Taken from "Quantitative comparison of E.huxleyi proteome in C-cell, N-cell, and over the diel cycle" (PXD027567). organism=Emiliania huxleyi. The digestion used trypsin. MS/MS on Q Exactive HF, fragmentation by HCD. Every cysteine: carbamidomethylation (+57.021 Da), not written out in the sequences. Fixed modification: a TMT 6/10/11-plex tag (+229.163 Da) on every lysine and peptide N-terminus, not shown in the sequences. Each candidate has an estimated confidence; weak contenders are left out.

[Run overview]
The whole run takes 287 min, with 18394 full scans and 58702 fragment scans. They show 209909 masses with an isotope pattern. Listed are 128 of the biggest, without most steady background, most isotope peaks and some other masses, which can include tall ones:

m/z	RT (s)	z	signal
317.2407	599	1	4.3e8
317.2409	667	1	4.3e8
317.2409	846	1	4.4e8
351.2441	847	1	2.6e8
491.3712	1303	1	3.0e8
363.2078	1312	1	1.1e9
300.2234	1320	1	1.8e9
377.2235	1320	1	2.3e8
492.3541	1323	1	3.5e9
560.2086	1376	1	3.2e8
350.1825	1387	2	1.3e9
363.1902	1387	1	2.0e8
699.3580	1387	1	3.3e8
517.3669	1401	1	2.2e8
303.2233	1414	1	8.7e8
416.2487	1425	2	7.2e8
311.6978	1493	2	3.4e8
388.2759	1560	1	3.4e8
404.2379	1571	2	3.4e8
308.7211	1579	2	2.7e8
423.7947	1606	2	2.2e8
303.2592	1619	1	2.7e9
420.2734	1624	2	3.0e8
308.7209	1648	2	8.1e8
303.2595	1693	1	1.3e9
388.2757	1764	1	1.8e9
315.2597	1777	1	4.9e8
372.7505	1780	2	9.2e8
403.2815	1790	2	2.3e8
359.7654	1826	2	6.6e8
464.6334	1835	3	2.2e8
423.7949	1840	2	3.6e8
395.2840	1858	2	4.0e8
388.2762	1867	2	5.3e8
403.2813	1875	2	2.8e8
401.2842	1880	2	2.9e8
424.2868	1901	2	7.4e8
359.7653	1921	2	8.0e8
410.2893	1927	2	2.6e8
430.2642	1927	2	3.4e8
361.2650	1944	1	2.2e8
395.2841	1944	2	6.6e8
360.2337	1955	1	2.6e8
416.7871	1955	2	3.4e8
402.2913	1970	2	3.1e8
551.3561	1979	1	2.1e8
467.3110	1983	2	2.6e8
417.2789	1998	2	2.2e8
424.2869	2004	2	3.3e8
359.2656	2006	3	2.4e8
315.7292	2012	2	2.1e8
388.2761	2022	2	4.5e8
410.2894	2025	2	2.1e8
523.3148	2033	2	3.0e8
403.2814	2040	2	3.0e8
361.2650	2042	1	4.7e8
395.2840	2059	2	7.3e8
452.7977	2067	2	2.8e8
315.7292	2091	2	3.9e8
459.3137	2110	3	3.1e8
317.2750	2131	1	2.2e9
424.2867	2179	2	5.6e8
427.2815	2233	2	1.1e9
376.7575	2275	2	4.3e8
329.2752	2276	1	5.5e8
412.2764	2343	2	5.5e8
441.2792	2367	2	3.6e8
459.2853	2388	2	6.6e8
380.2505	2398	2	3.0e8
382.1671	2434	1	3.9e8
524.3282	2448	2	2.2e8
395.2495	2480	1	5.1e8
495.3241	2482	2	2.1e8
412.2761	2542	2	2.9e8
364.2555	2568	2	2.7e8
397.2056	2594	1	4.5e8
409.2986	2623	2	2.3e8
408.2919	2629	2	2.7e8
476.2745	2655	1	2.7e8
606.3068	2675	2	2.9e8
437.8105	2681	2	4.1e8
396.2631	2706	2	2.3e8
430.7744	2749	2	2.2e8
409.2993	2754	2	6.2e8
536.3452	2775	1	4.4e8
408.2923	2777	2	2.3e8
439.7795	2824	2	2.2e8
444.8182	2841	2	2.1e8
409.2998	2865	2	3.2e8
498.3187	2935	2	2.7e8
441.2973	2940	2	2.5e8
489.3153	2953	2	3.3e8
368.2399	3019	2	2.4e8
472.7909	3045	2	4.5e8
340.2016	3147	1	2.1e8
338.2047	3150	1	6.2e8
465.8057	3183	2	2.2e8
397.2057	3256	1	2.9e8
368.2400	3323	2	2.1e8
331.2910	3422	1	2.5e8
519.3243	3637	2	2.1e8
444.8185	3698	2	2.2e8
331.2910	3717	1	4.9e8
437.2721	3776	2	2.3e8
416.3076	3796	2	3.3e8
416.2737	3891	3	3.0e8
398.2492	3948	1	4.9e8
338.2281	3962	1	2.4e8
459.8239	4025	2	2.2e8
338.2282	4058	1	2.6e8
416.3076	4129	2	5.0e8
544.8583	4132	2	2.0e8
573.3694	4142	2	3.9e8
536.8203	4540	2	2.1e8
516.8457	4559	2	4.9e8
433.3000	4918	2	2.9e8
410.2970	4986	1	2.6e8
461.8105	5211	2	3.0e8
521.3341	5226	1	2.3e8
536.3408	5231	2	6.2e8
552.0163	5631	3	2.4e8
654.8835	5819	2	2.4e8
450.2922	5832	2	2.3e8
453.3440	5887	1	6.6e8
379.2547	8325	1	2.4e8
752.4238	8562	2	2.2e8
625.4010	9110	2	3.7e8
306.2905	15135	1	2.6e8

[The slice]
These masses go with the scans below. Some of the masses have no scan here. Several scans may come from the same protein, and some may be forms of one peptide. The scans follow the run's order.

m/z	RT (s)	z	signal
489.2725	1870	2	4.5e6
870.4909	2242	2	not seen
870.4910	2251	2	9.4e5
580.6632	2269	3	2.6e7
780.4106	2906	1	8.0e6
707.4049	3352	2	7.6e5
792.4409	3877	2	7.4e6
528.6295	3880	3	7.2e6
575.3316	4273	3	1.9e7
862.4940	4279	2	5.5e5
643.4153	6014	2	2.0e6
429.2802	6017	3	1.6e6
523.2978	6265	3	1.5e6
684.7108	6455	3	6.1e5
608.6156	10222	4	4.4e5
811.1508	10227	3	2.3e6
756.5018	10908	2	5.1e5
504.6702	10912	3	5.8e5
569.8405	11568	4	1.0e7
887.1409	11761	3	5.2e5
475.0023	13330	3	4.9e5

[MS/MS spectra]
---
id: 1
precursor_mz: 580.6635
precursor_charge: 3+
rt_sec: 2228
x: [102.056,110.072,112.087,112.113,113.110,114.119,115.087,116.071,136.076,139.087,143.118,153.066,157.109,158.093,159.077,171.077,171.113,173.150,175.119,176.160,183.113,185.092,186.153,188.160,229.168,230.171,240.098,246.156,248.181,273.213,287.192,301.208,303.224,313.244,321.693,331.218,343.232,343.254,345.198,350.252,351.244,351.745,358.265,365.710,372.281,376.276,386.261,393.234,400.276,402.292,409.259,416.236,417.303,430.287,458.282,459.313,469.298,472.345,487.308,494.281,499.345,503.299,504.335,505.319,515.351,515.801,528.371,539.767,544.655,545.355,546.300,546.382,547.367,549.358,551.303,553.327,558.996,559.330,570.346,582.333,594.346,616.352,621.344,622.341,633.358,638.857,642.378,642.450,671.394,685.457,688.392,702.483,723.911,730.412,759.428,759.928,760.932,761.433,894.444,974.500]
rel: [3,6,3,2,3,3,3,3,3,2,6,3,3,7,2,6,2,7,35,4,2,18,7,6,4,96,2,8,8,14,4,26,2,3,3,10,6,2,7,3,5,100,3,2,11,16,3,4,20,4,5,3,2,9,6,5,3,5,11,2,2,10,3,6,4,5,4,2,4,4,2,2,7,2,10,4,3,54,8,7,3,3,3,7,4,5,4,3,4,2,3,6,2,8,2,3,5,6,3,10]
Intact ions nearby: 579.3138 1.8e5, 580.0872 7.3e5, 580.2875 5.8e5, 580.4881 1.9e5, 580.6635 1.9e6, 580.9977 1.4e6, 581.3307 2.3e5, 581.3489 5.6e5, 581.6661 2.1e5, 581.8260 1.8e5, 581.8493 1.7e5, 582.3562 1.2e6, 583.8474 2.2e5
Best hit: AVSM[Oxidation]TSTDGLKR
Estimated confidence: near certain, 99%
Source protein: ATP synthase subunit beta, chloroplastic (atpB, Q4G3C8)
What each peak is:
mz,ion
175.12,y1+ +R
702.48,y4+ +GLK
351.75,y4++
409.26,y5++ +D
503.30,y7++ +ST
301.21,b1+ +A
400.28,b2+ +V
487.31,b3+ +S
157.11,y1-H2O+
158.09,y1-NH3+
515.35,y2-NH3+
685.46,y4-NH3+
343.23,y4-NH3++
469.30,b3-H2O+
570.35,b4-CH4SO+
671.39,b5-CH4SO+
974.50,b8-CH4SO+
273.21,a1+
372.28,a2+
459.31,a3+
559.33,p-CH4SO+++
528.37,GLK internal
112.09,immonium R-NH3
230.17,cleaved tag

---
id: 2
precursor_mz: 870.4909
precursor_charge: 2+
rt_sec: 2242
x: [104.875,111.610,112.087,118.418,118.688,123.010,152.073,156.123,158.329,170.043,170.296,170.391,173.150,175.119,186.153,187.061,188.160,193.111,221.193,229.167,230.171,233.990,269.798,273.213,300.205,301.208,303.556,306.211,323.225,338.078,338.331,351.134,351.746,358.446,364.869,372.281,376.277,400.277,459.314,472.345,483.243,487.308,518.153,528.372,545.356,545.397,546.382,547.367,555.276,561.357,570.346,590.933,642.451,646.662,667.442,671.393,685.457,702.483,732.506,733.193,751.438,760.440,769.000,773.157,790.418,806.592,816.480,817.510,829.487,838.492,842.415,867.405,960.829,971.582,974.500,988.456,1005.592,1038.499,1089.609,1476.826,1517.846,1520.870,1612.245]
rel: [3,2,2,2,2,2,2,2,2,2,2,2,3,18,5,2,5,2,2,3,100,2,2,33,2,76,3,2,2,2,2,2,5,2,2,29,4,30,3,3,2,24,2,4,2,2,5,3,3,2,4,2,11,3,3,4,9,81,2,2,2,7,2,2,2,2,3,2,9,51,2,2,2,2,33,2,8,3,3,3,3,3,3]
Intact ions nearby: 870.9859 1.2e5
Same neutral mass as scan 1, in a different charge state and at about the same time. Recurring here: that scan's b1+, b2+, b3+, y1+ and y4+.
Best hit: AVSM[Oxidation]TSTDGLKR
Estimated confidence: near certain, 99%
Source protein: ATP synthase subunit beta, chloroplastic (atpB, Q4G3C8)
What each peak is:
mz,ion
175.12,y1+ +R
702.48,y4+ +GLK
817.51,y5+ +D
1005.59,y7+ +ST
301.21,b1+ +A
400.28,b2+ +V
487.31,b3+ +S
1038.50,b8+
685.46,y4-NH3+
1089.61,y8-NH3+
570.35,b4-CH4SO+
671.39,b5-CH4SO+
974.50,b8-CH4SO+
273.21,a1+
372.28,a2+
459.31,a3+
838.49,p-CH4SO++
528.37,GLK internal
112.09,immonium R-NH3
230.17,cleaved tag

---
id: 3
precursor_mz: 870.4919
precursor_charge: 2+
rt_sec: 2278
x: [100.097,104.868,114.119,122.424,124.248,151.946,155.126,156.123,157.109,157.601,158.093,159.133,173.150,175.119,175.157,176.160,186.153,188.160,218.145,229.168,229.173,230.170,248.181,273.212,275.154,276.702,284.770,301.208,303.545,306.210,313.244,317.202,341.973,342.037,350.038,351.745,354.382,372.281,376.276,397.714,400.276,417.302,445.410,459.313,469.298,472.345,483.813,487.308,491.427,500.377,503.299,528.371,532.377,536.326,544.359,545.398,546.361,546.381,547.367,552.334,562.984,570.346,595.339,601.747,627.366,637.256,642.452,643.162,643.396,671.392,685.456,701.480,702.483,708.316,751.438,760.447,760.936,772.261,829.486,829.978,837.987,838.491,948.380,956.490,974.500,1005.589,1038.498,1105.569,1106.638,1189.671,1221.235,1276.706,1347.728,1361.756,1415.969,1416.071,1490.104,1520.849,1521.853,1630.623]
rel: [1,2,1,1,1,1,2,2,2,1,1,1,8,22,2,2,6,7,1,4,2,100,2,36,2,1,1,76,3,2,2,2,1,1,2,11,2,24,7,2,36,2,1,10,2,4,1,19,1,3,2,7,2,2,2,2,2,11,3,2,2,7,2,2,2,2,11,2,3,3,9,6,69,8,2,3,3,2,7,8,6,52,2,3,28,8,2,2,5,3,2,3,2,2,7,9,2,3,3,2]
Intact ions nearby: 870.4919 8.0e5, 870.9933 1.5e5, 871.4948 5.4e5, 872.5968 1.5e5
Same neutral mass as scan 1, in a different charge state. The peaks in common include that scan's b1+, b2+, b3+, y1+, y4+ and y7++.
Best hit: AVSM[Oxidation]TSTDGLKR
Estimated confidence: near certain, 99%
Source protein: ATP synthase subunit beta, chloroplastic (atpB, Q4G3C8)
What each peak is:
mz,ion
175.12,y1+ +R
532.38,y2+ +K
702.48,y4+ +GL
1005.59,y7+ +STD
503.30,y7++
1106.64,y8+ +T
301.21,b1+ +A
400.28,b2+ +V
487.31,b3+ +S
1038.50,b8+
157.11,y1-H2O+
158.09,y1-NH3+
685.46,y4-NH3+
1189.67,y9-CH4SO+
1276.71,y10-CH4SO+
469.30,b3-H2O+
570.35,b4-CH4SO+
671.39,b5-CH4SO+
974.50,b8-CH4SO+
273.21,a1+
372.28,a2+
459.31,a3+
838.49,p-CH4SO++
528.37,GLK internal
643.40,DGLK internal
230.17,cleaved tag

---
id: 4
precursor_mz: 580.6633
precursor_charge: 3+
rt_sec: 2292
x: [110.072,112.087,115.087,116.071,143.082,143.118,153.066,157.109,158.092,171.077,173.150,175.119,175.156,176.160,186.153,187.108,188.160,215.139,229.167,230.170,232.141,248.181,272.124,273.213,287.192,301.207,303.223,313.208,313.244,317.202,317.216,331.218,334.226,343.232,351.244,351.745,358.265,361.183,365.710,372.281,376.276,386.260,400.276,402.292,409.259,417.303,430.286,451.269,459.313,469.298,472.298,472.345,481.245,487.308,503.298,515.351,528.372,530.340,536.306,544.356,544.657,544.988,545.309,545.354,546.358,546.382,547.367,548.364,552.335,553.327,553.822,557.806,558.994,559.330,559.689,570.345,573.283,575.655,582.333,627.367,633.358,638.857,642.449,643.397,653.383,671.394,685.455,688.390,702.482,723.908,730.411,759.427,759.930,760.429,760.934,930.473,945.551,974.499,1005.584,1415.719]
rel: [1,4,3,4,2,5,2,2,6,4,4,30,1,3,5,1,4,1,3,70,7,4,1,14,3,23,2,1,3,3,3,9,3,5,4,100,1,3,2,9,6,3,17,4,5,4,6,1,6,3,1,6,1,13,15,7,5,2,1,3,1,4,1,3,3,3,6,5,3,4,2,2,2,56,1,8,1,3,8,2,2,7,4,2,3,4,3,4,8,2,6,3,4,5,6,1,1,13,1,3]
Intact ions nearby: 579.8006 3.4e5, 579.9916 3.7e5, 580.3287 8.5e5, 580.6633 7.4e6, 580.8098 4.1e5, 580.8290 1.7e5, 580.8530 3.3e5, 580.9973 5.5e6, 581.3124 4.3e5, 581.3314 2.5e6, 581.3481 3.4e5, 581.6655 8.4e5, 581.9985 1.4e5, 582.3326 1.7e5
The same precursor as scan 1. Recurring here: that scan's b1+, b2+, b3+, y1+, y4+, y4++, y5++ and y7++.
Best hit: AVSM[Oxidation]TSTDGLKR
Estimated confidence: near certain, 99%
Source protein: ATP synthase subunit beta, chloroplastic (atpB, Q4G3C8)
What each peak is:
mz,ion
175.12,y1+ +R
702.48,y4+ +GLK
351.75,y4++
409.26,y5++ +D
1005.58,y7+ +ST
503.30,y7++
553.82,y8++ +T
301.21,b1+ +A
400.28,b2+ +V
487.31,b3+ +S
157.11,y1-H2O+
158.09,y1-NH3+
515.35,y2-NH3+
685.46,y4-NH3+
343.23,y4-NH3++
451.27,y6-NH3++
545.31,y8-NH3++
469.30,b3-H2O+
570.35,b4-CH4SO+
671.39,b5-CH4SO+
974.50,b8-CH4SO+
273.21,a1+
372.28,a2+
459.31,a3+
559.33,p-CH4SO+++
187.11,VS internal
528.37,GLK internal
643.40,DGLK internal
112.09,immonium R-NH3
230.17,cleaved tag

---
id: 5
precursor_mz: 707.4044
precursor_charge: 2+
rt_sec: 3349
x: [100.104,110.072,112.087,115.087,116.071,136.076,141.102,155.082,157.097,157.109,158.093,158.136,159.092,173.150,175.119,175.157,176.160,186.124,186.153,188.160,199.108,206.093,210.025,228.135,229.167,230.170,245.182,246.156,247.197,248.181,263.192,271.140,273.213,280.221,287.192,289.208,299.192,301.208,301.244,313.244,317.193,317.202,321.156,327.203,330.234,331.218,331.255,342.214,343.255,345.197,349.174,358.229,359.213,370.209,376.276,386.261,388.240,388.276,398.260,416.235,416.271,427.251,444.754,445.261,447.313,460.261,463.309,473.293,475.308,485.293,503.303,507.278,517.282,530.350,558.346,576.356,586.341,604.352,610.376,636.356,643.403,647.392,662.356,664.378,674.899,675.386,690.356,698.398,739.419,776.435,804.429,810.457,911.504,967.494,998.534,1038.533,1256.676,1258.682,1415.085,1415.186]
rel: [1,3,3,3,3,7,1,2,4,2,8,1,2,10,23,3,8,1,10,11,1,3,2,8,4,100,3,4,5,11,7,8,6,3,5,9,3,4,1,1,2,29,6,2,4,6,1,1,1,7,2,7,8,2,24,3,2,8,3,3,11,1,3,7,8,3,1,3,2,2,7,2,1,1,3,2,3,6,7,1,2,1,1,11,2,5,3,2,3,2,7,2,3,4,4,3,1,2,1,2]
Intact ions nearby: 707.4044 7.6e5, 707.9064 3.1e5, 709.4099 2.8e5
Best hit: SVSTAEYAK
Estimated confidence: near certain, 99%
Source protein: Helicase ATP-binding domain-containing protein (EMIHUDRAFT_449552, R1F9S8)
What each peak is:
mz,ion
376.28,y1+ +K
447.31,y2+ +A
610.38,y3+ +Y
739.42,y4+ +E
810.46,y5+ +A
911.50,y6+ +T
998.53,y7+ +S
317.20,b1+ +S
416.27,b2+ +V
503.30,b3+ +S
604.35,b4+ +T
675.39,b5+ +A
804.43,b6+ +E
967.49,b7+ +Y
1038.53,b8+ +A
398.26,b2-H2O+
485.29,b3-H2O+
586.34,b4-H2O+
289.21,a1+
388.28,a2+
475.31,a3+
576.36,a4+
647.39,a5+
776.44,a6+
698.40,p-H2O++
136.08,immonium Y
230.17,cleaved tag

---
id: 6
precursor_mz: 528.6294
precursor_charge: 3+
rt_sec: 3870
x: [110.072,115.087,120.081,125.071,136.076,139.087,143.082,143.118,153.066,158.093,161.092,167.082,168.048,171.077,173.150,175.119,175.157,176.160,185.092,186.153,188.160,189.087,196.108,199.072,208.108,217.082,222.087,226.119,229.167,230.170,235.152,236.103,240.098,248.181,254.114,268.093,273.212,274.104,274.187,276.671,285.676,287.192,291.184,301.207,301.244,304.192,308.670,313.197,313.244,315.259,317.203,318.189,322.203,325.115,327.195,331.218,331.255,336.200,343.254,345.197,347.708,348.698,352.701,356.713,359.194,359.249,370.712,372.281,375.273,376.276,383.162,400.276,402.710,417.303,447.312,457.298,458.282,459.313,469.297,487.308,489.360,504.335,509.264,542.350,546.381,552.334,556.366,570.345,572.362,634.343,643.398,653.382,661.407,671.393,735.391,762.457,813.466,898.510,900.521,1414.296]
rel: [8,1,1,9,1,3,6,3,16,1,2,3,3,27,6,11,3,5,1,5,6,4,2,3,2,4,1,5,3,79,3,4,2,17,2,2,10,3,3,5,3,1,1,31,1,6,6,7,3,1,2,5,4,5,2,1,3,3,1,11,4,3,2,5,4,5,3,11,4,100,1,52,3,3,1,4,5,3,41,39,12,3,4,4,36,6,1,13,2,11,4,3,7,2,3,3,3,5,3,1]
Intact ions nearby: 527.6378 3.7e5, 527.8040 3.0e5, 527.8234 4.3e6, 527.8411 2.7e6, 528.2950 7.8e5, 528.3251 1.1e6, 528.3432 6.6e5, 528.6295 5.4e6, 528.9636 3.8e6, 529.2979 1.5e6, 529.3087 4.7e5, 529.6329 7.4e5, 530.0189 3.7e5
Against scan 2, this peptide measures about 156.10 Da lighter. Shared peaks include scan 2's b1+, b2+ and b3+. Shifted by that mass: that scan's y4+ to 546.38 (y3+ here), y5+ to 661.41 (y4+ here).
Best hit: AVSM[Oxidation]TSTDGLK
Estimated confidence: near certain, 99%
Source protein: ATP synthase subunit beta, chloroplastic (atpB, Q4G3C8)
What each peak is:
mz,ion
376.28,y1+ +K
489.36,y2+ +L
546.38,y3+ +G
661.41,y4+ +D
762.46,y5+ +T
301.21,b1+ +A
400.28,b2+ +V
487.31,b3+ +S
634.34,b4+ +M[Oxidation]
735.39,b5+ +T
359.25,y1-NH3+
643.40,y4-H2O+
322.20,y4-H2O++
469.30,b3-H2O+
570.35,b4-CH4SO+
671.39,b5-CH4SO+
273.21,a1+
372.28,a2+
459.31,a3+
161.09,TS-CO internal
171.08,TS-H2O internal
189.09,TS internal
199.07,TD-H2O internal
217.08,TD internal
274.10,TDG internal
230.17,cleaved tag

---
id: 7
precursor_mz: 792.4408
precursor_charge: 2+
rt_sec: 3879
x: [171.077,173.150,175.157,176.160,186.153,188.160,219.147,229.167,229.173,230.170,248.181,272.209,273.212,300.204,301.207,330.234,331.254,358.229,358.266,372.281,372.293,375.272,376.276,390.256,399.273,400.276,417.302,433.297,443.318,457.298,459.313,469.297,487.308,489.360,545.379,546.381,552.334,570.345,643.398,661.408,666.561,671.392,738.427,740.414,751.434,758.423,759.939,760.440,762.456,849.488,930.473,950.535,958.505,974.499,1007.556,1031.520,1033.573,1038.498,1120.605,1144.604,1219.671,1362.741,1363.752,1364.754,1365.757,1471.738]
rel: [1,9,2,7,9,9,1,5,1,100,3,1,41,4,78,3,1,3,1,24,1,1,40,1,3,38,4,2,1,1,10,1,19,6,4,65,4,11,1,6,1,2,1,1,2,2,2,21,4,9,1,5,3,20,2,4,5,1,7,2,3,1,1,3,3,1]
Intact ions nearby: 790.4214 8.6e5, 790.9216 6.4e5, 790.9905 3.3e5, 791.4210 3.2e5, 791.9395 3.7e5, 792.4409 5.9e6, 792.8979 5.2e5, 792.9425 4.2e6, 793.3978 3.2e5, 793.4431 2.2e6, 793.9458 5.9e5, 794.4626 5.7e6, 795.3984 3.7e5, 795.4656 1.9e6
The same neutral mass as scan 6, in a different charge state and at about the same time. The peaks in common include that scan's b1+, b2+, b3+, y1+, y2+, y3+, y4+ and y5+.
Best hit: AVSM[Oxidation]TSTDGLK
Estimated confidence: near certain, 99%
Source protein: ATP synthase subunit beta, chloroplastic (atpB, Q4G3C8)
What each peak is:
mz,ion
376.28,y1+ +K
489.36,y2+ +L
546.38,y3+ +G
661.41,y4+ +D
762.46,y5+ +T
849.49,y6+ +S
950.54,y7+ +T
301.21,b1+ +A
400.28,b2+ +V
487.31,b3+ +S
1038.50,b8+
358.27,y1-H2O+
643.40,y4-H2O+
1033.57,y8-CH4SO+
1120.61,y9-CH4SO+
1219.67,y10-CH4SO+
469.30,b3-H2O+
570.35,b4-CH4SO+
671.39,b5-CH4SO+
758.42,b6-CH4SO+
974.50,b8-CH4SO+
1031.52,b9-CH4SO+
1144.60,b10-CH4SO+
273.21,a1+
372.28,a2+
459.31,a3+
760.44,p-CH4SO++
230.17,cleaved tag

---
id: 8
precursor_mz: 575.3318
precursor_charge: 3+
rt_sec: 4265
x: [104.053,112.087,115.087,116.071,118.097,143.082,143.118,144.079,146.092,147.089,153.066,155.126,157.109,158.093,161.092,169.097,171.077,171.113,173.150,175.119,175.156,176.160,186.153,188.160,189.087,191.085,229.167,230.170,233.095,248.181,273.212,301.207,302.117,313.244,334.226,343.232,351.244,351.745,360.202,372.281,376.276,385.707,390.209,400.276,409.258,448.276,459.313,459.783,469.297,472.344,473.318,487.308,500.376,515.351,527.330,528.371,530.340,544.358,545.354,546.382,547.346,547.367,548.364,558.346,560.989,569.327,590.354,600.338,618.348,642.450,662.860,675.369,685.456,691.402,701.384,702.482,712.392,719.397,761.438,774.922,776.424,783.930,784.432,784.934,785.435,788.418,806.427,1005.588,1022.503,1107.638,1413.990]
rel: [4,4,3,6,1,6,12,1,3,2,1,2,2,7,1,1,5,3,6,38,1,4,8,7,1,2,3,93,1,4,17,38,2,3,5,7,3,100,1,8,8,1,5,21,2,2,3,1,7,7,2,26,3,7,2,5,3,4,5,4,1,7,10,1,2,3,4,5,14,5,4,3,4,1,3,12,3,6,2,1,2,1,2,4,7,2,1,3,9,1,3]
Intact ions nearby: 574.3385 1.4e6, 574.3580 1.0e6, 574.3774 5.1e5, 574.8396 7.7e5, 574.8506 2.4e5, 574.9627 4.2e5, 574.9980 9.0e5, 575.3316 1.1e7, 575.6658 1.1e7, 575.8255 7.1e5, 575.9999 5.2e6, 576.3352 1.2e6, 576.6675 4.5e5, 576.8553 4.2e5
Compared with scan 2, the neutral mass is about 15.99 Da lighter. Recurring here: scan 2's b1+, b2+, b3+, y1+, y4+ and y7+. Moved by the same mass: scan 2's b8+ to 1022.50.
Best hit: AVSMTSTDGLKR
Estimated confidence: near certain, 99%
Source protein: ATP synthase subunit beta, chloroplastic (atpB, Q4G3C8)
What each peak is:
mz,ion
175.12,y1+ +R
702.48,y4+ +GLK
351.75,y4++
409.26,y5++ +D
459.78,y6++ +T
1005.59,y7+ +S
662.86,y10++ +SMT
712.39,y11++ +V
301.21,b1+ +A
400.28,b2+ +V
487.31,b3+ +S
618.35,b4+ +M
719.40,b5+ +T
806.43,b6+ +S
1022.50,b8+ +TD
157.11,y1-H2O+
158.09,y1-NH3+
515.35,y2-NH3+
685.46,y4-NH3+
343.23,y4-NH3++
469.30,b3-H2O+
600.34,b4-H2O+
701.38,b5-H2O+
788.42,b6-H2O+
273.21,a1+
372.28,a2+
459.31,a3+
590.35,a4+
691.40,a5+
569.33,p-H2O+++
143.12,GL-CO internal
161.09,TS-CO internal
171.08,TS-H2O internal
171.11,GL internal
189.09,TS internal
233.10,MT internal
528.37,GLK internal
104.05,immonium M
112.09,immonium R-NH3
230.17,cleaved tag

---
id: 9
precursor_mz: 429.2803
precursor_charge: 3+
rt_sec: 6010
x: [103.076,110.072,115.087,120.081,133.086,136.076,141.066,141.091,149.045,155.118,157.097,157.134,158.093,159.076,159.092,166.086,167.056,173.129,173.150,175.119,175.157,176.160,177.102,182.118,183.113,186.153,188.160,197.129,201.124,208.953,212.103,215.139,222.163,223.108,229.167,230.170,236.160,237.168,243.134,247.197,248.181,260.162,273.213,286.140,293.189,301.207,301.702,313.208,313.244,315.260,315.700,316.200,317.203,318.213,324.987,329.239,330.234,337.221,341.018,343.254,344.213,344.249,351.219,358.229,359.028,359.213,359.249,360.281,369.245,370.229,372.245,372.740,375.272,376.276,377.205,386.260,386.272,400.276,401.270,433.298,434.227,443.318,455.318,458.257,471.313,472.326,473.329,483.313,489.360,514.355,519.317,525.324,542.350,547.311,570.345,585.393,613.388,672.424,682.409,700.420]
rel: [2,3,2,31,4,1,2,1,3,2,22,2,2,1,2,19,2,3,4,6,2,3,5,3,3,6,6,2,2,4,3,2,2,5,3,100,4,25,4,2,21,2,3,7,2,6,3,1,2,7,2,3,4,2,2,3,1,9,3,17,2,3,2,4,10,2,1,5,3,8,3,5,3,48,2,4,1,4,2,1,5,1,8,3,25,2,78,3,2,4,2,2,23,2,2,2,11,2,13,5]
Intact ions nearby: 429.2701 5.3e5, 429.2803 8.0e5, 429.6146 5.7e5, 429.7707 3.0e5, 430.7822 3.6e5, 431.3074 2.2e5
Best hit: IQAASLPK
Estimated confidence: near certain, 99%
Source protein: Helicase ATP-binding domain-containing protein (EMIHUDRAFT_449552, R1F9S8)
What each peak is:
mz,ion
376.28,y1+ +K
473.33,y2+ +P
237.17,y2++
343.25,b1+ +I
471.31,b2+ +Q
542.35,b3+ +A
613.39,b4+ +A
700.42,b5+ +S
359.25,y1-NH3+
455.32,y2-H2O+
525.32,b3-NH3+
682.41,b5-H2O+
315.26,a1+
443.32,a2+
514.36,a3+
585.39,a4+
672.42,a5+
230.17,cleaved tag

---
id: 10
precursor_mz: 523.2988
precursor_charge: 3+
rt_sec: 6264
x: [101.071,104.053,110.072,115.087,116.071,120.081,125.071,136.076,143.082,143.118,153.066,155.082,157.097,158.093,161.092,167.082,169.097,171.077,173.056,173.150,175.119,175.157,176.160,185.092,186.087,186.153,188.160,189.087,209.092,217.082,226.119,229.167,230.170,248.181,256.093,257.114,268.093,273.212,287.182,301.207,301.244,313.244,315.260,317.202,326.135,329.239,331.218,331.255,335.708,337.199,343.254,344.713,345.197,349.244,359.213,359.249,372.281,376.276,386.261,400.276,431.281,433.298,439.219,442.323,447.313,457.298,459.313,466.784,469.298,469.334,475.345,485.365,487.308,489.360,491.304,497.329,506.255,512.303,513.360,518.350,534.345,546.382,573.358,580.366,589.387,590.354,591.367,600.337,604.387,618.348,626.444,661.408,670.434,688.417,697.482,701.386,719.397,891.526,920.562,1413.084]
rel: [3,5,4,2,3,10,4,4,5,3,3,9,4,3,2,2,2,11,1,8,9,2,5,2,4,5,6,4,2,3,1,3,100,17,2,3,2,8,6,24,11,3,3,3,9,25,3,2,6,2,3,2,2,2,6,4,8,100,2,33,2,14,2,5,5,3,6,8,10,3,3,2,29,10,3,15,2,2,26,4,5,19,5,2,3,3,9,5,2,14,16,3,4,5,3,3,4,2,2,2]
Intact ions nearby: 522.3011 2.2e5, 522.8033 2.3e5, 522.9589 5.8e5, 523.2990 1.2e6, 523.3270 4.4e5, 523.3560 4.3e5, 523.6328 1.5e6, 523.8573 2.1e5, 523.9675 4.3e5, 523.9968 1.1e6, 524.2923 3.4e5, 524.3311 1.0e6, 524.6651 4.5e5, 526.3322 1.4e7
Against scan 6, this peptide measures about 15.99 Da lighter. The peaks in common include that scan's b1+, b2+, b3+, y1+, y2+, y3+ and y4+. Shifted by that mass: scan 6's b4+ to 618.35, b5+ to 719.40.
Best hit: AVSMTSTDGLK
Estimated confidence: near certain, 99%
Source protein: ATP synthase subunit beta, chloroplastic (atpB, Q4G3C8)
What each peak is:
mz,ion
376.28,y1+ +K
489.36,y2+ +L
546.38,y3+ +G
661.41,y4+ +D
301.21,b1+ +A
400.28,b2+ +V
487.31,b3+ +S
618.35,b4+ +M
719.40,b5+ +T
359.25,y1-NH3+
469.30,b3-H2O+
600.34,b4-H2O+
701.39,b5-H2O+
273.21,a1+
372.28,a2+
459.31,a3+
590.35,a4+
104.05,immonium M
230.17,cleaved tag

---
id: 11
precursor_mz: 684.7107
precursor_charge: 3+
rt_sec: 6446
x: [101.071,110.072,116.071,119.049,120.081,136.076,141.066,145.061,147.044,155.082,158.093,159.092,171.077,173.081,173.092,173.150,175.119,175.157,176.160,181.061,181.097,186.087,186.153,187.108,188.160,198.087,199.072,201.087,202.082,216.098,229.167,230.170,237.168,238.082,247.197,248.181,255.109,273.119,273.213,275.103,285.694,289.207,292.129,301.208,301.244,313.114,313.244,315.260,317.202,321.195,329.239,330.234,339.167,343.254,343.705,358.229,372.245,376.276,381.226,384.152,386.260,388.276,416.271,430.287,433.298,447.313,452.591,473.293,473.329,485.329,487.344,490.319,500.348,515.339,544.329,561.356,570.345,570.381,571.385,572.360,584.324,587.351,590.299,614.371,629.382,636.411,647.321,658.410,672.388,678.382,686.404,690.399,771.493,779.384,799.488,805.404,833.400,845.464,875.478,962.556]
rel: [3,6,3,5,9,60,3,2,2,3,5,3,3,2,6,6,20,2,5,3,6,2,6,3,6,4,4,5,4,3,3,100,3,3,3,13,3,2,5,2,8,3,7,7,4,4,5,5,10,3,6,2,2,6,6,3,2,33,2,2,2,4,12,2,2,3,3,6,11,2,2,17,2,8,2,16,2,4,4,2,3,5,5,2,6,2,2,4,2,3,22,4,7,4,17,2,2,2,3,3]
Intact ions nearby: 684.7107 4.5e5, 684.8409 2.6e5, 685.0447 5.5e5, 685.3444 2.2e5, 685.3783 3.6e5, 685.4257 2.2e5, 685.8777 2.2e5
Best hit: SVVNGLYQSGGAEANK
Estimated confidence: near certain, 99%
Source protein: F-actin-capping protein subunit beta (EHUX00137_LOCUS42900, A0A7S3TSY8)
What each peak is:
mz,ion
376.28,y1+ +K
490.32,y2+ +N
561.36,y3+ +A
690.40,y4+ +E
381.23,y5++ +A
875.48,y7+ +GG
317.20,b1+ +S
416.27,b2+ +V
515.34,b3+ +V
629.38,b4+ +N
686.40,b5+ +G
799.49,b6+ +L
962.56,b7+ +Y
473.29,y2-NH3+
544.33,y3-NH3+
672.39,y4-H2O+
289.21,a1+
388.28,a2+
487.34,a3+
658.41,a5+
771.49,a6+
186.09,GGA internal
202.08,SGG internal
255.11,QSG-H2O internal
273.12,QSG internal
101.07,immonium Q
136.08,immonium Y
230.17,cleaved tag

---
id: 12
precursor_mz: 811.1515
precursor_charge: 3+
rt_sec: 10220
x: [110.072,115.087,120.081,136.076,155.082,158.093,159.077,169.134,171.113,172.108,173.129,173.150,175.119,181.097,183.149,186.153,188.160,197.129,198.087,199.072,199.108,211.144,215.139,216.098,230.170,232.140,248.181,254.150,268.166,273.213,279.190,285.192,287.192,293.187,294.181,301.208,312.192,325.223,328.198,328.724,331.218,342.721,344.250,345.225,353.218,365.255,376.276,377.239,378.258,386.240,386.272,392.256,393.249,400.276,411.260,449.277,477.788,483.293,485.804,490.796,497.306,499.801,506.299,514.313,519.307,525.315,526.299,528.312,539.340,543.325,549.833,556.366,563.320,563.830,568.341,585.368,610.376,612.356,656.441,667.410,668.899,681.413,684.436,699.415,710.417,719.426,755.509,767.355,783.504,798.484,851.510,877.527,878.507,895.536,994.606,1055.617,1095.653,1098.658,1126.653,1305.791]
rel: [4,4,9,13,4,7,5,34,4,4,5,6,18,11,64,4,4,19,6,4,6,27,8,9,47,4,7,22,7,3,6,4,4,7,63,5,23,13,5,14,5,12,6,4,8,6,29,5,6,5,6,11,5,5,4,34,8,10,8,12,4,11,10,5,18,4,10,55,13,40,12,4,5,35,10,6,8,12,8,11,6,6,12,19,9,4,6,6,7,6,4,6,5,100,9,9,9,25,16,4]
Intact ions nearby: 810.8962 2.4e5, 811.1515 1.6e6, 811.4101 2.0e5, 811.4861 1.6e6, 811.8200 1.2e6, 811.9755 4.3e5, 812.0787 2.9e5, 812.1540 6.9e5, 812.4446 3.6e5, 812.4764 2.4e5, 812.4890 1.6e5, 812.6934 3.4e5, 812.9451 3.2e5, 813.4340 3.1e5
Best hit: RGAAVVNTGAPITVPVGVPTLGR
Estimated confidence: near certain, 99%
Source protein: ATP synthase subunit beta, chloroplastic (atpB, Q4G3C8)
What each peak is:
mz,ion
175.12,y1+ +R
232.14,y2+ +G
345.23,y3+ +L
543.33,y5+ +PT
699.42,y7+ +GV
798.48,y8+ +V
895.54,y9+ +P
994.61,y10+ +V
1095.65,y11+ +T
1305.79,y13+ +PI
386.27,b1+ +R
585.37,b4+ +GAA
293.19,b4++
684.44,b5+ +V
342.72,b5++
783.50,b6+ +V
392.26,b6++
449.28,b7++ +N
499.80,b8++ +T
1055.62,b9+ +G
528.31,b9++
1126.65,b10+ +A
563.83,b10++
612.36,b11++ +P
668.90,b12++ +I
719.43,b13++ +T
158.09,y1-NH3+
328.20,y3-NH3+
525.32,y5-H2O+
526.30,y5-NH3+
877.53,y9-H2O+
878.51,y9-NH3+
497.31,b3-NH3+
568.34,b4-NH3+
667.41,b5-NH3+
490.80,b8-H2O++
519.31,b9-H2O++
710.42,b13-H2O++
656.44,a5+
755.51,a6+
1098.66,a10+
159.08,TG internal
169.13,VP-CO internal
171.11,AV internal
181.10,PT-H2O internal
183.15,PI-CO internal
197.13,VP internal
198.09,NT-H2O internal
199.11,PT internal
211.14,PI internal
215.14,IT internal
216.10,NT internal
254.15,PVG internal
294.18,PIT-H2O internal
312.19,PIT internal
353.22,VPVG internal
411.26,PITV internal
230.17,cleaved tag

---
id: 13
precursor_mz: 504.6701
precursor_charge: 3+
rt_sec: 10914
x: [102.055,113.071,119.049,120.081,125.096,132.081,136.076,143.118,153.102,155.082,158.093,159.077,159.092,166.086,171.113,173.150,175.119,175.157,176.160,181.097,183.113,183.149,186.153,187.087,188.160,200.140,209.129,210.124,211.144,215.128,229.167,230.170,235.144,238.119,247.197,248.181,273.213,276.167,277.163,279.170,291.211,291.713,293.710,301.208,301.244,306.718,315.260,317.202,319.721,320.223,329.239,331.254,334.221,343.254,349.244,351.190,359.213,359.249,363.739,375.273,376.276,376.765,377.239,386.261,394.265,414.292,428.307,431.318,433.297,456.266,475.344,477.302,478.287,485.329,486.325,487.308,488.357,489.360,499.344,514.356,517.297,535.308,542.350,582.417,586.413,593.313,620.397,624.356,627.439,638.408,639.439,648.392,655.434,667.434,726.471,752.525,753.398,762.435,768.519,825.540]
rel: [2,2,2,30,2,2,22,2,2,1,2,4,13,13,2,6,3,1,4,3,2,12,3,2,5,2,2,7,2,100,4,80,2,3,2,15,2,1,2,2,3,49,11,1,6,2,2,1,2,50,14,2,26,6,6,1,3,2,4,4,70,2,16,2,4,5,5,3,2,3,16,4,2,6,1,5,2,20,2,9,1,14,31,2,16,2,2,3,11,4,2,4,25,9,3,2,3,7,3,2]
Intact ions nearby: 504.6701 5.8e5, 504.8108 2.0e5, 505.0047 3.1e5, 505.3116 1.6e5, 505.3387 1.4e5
Best hit: VVGGLLGTPLK
Estimated confidence: near certain, 99%
Source protein: Uncharacterized protein (EMIHUDRAFT_450674, R1BA12)
What each peak is:
mz,ion
376.28,y1+ +K
489.36,y2+ +L
586.41,y3+ +P
293.71,y3++
329.24,b1+ +V
428.31,b2+ +V
485.33,b3+ +G
542.35,b4+ +G
655.43,b5+ +L
768.52,b6+ +L
825.54,b7+ +G
359.25,y1-NH3+
726.47,y5-H2O+
363.74,y5-H2O++
301.24,a1+
514.36,a4+
627.44,a5+
230.17,cleaved tag
Likely interfering peptide: FTGINLYVK/3 at m/z 504.98, with y2+ 475.34, b2+ 478.29, b3+ 535.31, y3+ 638.41, b4+ 648.39, b5+ 762.44

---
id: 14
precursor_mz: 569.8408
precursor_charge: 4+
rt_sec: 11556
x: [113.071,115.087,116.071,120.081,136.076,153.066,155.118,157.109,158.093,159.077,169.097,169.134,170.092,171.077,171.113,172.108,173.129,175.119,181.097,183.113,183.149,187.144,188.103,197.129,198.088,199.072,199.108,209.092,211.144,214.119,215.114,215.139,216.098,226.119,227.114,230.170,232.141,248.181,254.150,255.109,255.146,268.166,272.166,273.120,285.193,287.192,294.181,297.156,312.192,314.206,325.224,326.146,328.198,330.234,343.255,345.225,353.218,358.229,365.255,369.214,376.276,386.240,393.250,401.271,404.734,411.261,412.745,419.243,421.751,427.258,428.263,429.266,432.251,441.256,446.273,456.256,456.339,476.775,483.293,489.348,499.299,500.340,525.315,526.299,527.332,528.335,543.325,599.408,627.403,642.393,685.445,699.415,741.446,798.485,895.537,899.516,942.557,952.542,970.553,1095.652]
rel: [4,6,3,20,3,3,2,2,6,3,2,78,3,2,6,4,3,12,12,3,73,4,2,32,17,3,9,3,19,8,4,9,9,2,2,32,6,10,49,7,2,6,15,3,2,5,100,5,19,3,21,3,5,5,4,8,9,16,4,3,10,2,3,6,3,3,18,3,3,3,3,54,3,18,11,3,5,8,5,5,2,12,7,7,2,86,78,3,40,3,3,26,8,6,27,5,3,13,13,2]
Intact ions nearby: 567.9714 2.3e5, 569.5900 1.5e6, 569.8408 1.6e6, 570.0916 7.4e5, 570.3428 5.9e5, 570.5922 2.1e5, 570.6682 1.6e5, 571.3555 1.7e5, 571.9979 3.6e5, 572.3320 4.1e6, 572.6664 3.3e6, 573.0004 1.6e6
Best hit: GAAVVNTGAPITVPVGVPTLGR isolated at M+1
Estimated confidence: near certain, 99%
Source protein: ATP synthase subunit beta, chloroplastic (atpB, Q4G3C8)
What each peak is:
mz,ion
175.12,y1+ +R
232.14,y2+ +G
345.23,y3+ +L
446.27,y4+ +T
543.33,y5+ +P
272.17,y5++
642.39,y6+ +V
699.42,y7+ +G
798.49,y8+ +V
895.54,y9+ +P
1095.65,y11+ +TV
287.19,b1+ +G
358.23,b2+ +A
429.27,b3+ +A
528.34,b4+ +V
627.40,b5+ +V
741.45,b6+ +N
899.52,b8+ +TG
970.55,b9+ +A
157.11,y1-H2O+
158.09,y1-NH3+
215.11,y2-NH3+
328.20,y3-NH3+
428.26,y4-H2O+
525.32,y5-H2O+
526.30,y5-NH3+
952.54,b9-H2O+
330.23,a2+
401.27,a3+
500.34,a4+
599.41,a5+
942.56,a9+
226.12,GAP internal
254.15,PVG internal
255.11,NTG-H2O internal
273.12,NTG internal
294.18,PIT-H2O internal
312.19,PIT internal
314.21,ITV internal
353.22,VPVG internal
369.21,PTLG internal
411.26,PITV internal
230.17,cleaved tag

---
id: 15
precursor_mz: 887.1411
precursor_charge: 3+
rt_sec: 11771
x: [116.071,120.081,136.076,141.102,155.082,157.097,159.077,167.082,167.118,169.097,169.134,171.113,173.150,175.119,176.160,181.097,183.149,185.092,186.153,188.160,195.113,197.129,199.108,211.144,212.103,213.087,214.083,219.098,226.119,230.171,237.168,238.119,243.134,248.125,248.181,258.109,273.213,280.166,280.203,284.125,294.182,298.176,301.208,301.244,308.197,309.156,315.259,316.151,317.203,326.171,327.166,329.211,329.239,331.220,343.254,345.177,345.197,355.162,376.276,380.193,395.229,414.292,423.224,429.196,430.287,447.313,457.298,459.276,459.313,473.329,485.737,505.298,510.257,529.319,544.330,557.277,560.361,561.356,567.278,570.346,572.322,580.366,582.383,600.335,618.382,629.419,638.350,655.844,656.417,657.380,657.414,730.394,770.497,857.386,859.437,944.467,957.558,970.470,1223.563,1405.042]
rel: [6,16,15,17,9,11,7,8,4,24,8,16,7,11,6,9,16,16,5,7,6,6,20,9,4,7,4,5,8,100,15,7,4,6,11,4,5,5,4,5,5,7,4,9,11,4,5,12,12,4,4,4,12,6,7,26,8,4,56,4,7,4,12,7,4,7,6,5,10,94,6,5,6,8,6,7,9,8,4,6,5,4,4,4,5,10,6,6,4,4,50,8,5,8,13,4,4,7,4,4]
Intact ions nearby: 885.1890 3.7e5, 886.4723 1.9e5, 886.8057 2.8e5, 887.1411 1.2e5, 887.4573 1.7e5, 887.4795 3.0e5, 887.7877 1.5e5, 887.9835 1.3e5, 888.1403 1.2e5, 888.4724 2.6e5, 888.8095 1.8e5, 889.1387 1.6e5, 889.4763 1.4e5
Best hit: SPWTNEYDPPLSDGVLPSPK isolated at M+2
Estimated confidence: likely, 80%
Could also be: anything else [long shot, 20%]
Source protein: F-actin-capping protein subunit beta (EHUX00137_LOCUS42900, A0A7S3TSY8), if the peptide is right
What each peak is:
mz,ion
376.28,y1+ +K
473.33,y2+ +P
237.17,y2++
560.36,y3+ +S
657.41,y4+ +P
329.21,y4++
770.50,y5+ +L
317.20,b1+ +S
600.34,b3+ +PW
944.47,b6+ +TNE
280.17,PLS-H2O internal
298.18,PLS internal
308.20,PPL internal
316.15,LSD internal
395.23,PPLS internal
423.22,DPPL internal
510.26,PPLSD internal
567.28,PPLSDG internal
136.08,immonium Y
230.17,cleaved tag

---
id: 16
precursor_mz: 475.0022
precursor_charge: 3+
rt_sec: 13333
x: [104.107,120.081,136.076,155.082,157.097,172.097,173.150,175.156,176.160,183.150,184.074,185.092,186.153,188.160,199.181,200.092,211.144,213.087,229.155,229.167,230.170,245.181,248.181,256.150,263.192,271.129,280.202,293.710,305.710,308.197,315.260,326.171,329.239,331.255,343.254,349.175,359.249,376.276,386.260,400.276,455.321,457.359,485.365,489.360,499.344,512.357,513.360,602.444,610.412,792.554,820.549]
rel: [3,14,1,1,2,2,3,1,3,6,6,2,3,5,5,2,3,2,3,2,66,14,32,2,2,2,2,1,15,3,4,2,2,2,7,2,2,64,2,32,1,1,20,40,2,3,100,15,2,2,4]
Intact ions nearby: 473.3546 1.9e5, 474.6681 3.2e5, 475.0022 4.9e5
Best hit: LGLPPLLLK isolated at M+1
Estimated confidence: near certain, 99%
Source protein: Helicase ATP-binding domain-containing protein (EMIHUDRAFT_449552, R1F9S8)
What each peak is:
mz,ion
376.28,y1+ +K
489.36,y2+ +L
245.18,y2++
602.44,y3+ +L
455.32,y6++ +PPL
343.25,b1+ +L
400.28,b2+ +G
513.36,b3+ +L
610.41,b4+ +P
820.55,b6+ +PL
359.25,y1-NH3+
315.26,a1+
485.37,a3+
792.55,a6+
183.15,LP-CO internal
211.14,LP internal
308.20,LPP internal
230.17,cleaved tag

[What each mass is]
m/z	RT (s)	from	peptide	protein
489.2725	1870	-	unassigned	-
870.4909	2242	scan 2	AVSM[Oxidation]TSTDGLKR	atpB
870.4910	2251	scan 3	AVSM[Oxidation]TSTDGLKR	atpB
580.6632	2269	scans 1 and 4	AVSM[Oxidation]TSTDGLKR	atpB
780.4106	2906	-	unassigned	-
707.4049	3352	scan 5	SVSTAEYAK	Helicase ATP-binding domain-containing protein (R1F9S8)
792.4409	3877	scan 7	AVSM[Oxidation]TSTDGLK	atpB
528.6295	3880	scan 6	AVSM[Oxidation]TSTDGLK	atpB
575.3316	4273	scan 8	AVSMTSTDGLKR	atpB
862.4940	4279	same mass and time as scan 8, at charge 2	AVSMTSTDGLKR	atpB
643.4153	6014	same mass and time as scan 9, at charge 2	IQAASLPK	Helicase ATP-binding domain-containing protein (R1F9S8)
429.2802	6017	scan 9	IQAASLPK	Helicase ATP-binding domain-containing protein (R1F9S8)
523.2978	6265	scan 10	AVSMTSTDGLK	atpB
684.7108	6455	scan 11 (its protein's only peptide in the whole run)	SVVNGLYQSGGAEANK	F-actin-capping protein subunit beta (A0A7S3TSY8) (rests on one peptide)
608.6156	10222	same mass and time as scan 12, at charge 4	RGAAVVNTGAPITVPVGVPTLGR	atpB
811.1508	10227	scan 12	RGAAVVNTGAPITVPVGVPTLGR	atpB
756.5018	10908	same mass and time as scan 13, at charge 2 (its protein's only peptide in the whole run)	VVGGLLGTPLK	Uncharacterized protein (R1BA12) (rests on one peptide)
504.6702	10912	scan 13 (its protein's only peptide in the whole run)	VVGGLLGTPLK	Uncharacterized protein (R1BA12) (rests on one peptide)
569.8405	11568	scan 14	GAAVVNTGAPITVPVGVPTLGR isolated at M+1	atpB
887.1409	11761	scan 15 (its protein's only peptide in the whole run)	SPWTNEYDPPLSDGVLPSPK isolated at M+2 (uncertain)	F-actin-capping protein subunit beta (A0A7S3TSY8), if the peptide is right (rests on one peptide)
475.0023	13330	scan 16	LGLPPLLLK isolated at M+1	Helicase ATP-binding domain-containing protein (R1F9S8)

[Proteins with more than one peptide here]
- Scans 1, 2, 3, 4, 6, 7, 8, 10, 12 and 14: 4 peptides of ATP synthase subunit beta, chloroplastic (atpB, Q4G3C8). These scans cover residues 59-92 of its 476 residues.
- Scans 5, 9 and 16: 3 peptides of Helicase ATP-binding domain-containing protein (EMIHUDRAFT_449552, R1F9S8). These scans cover residues 34-42, 104-112 and 125-132 of its 297 residues.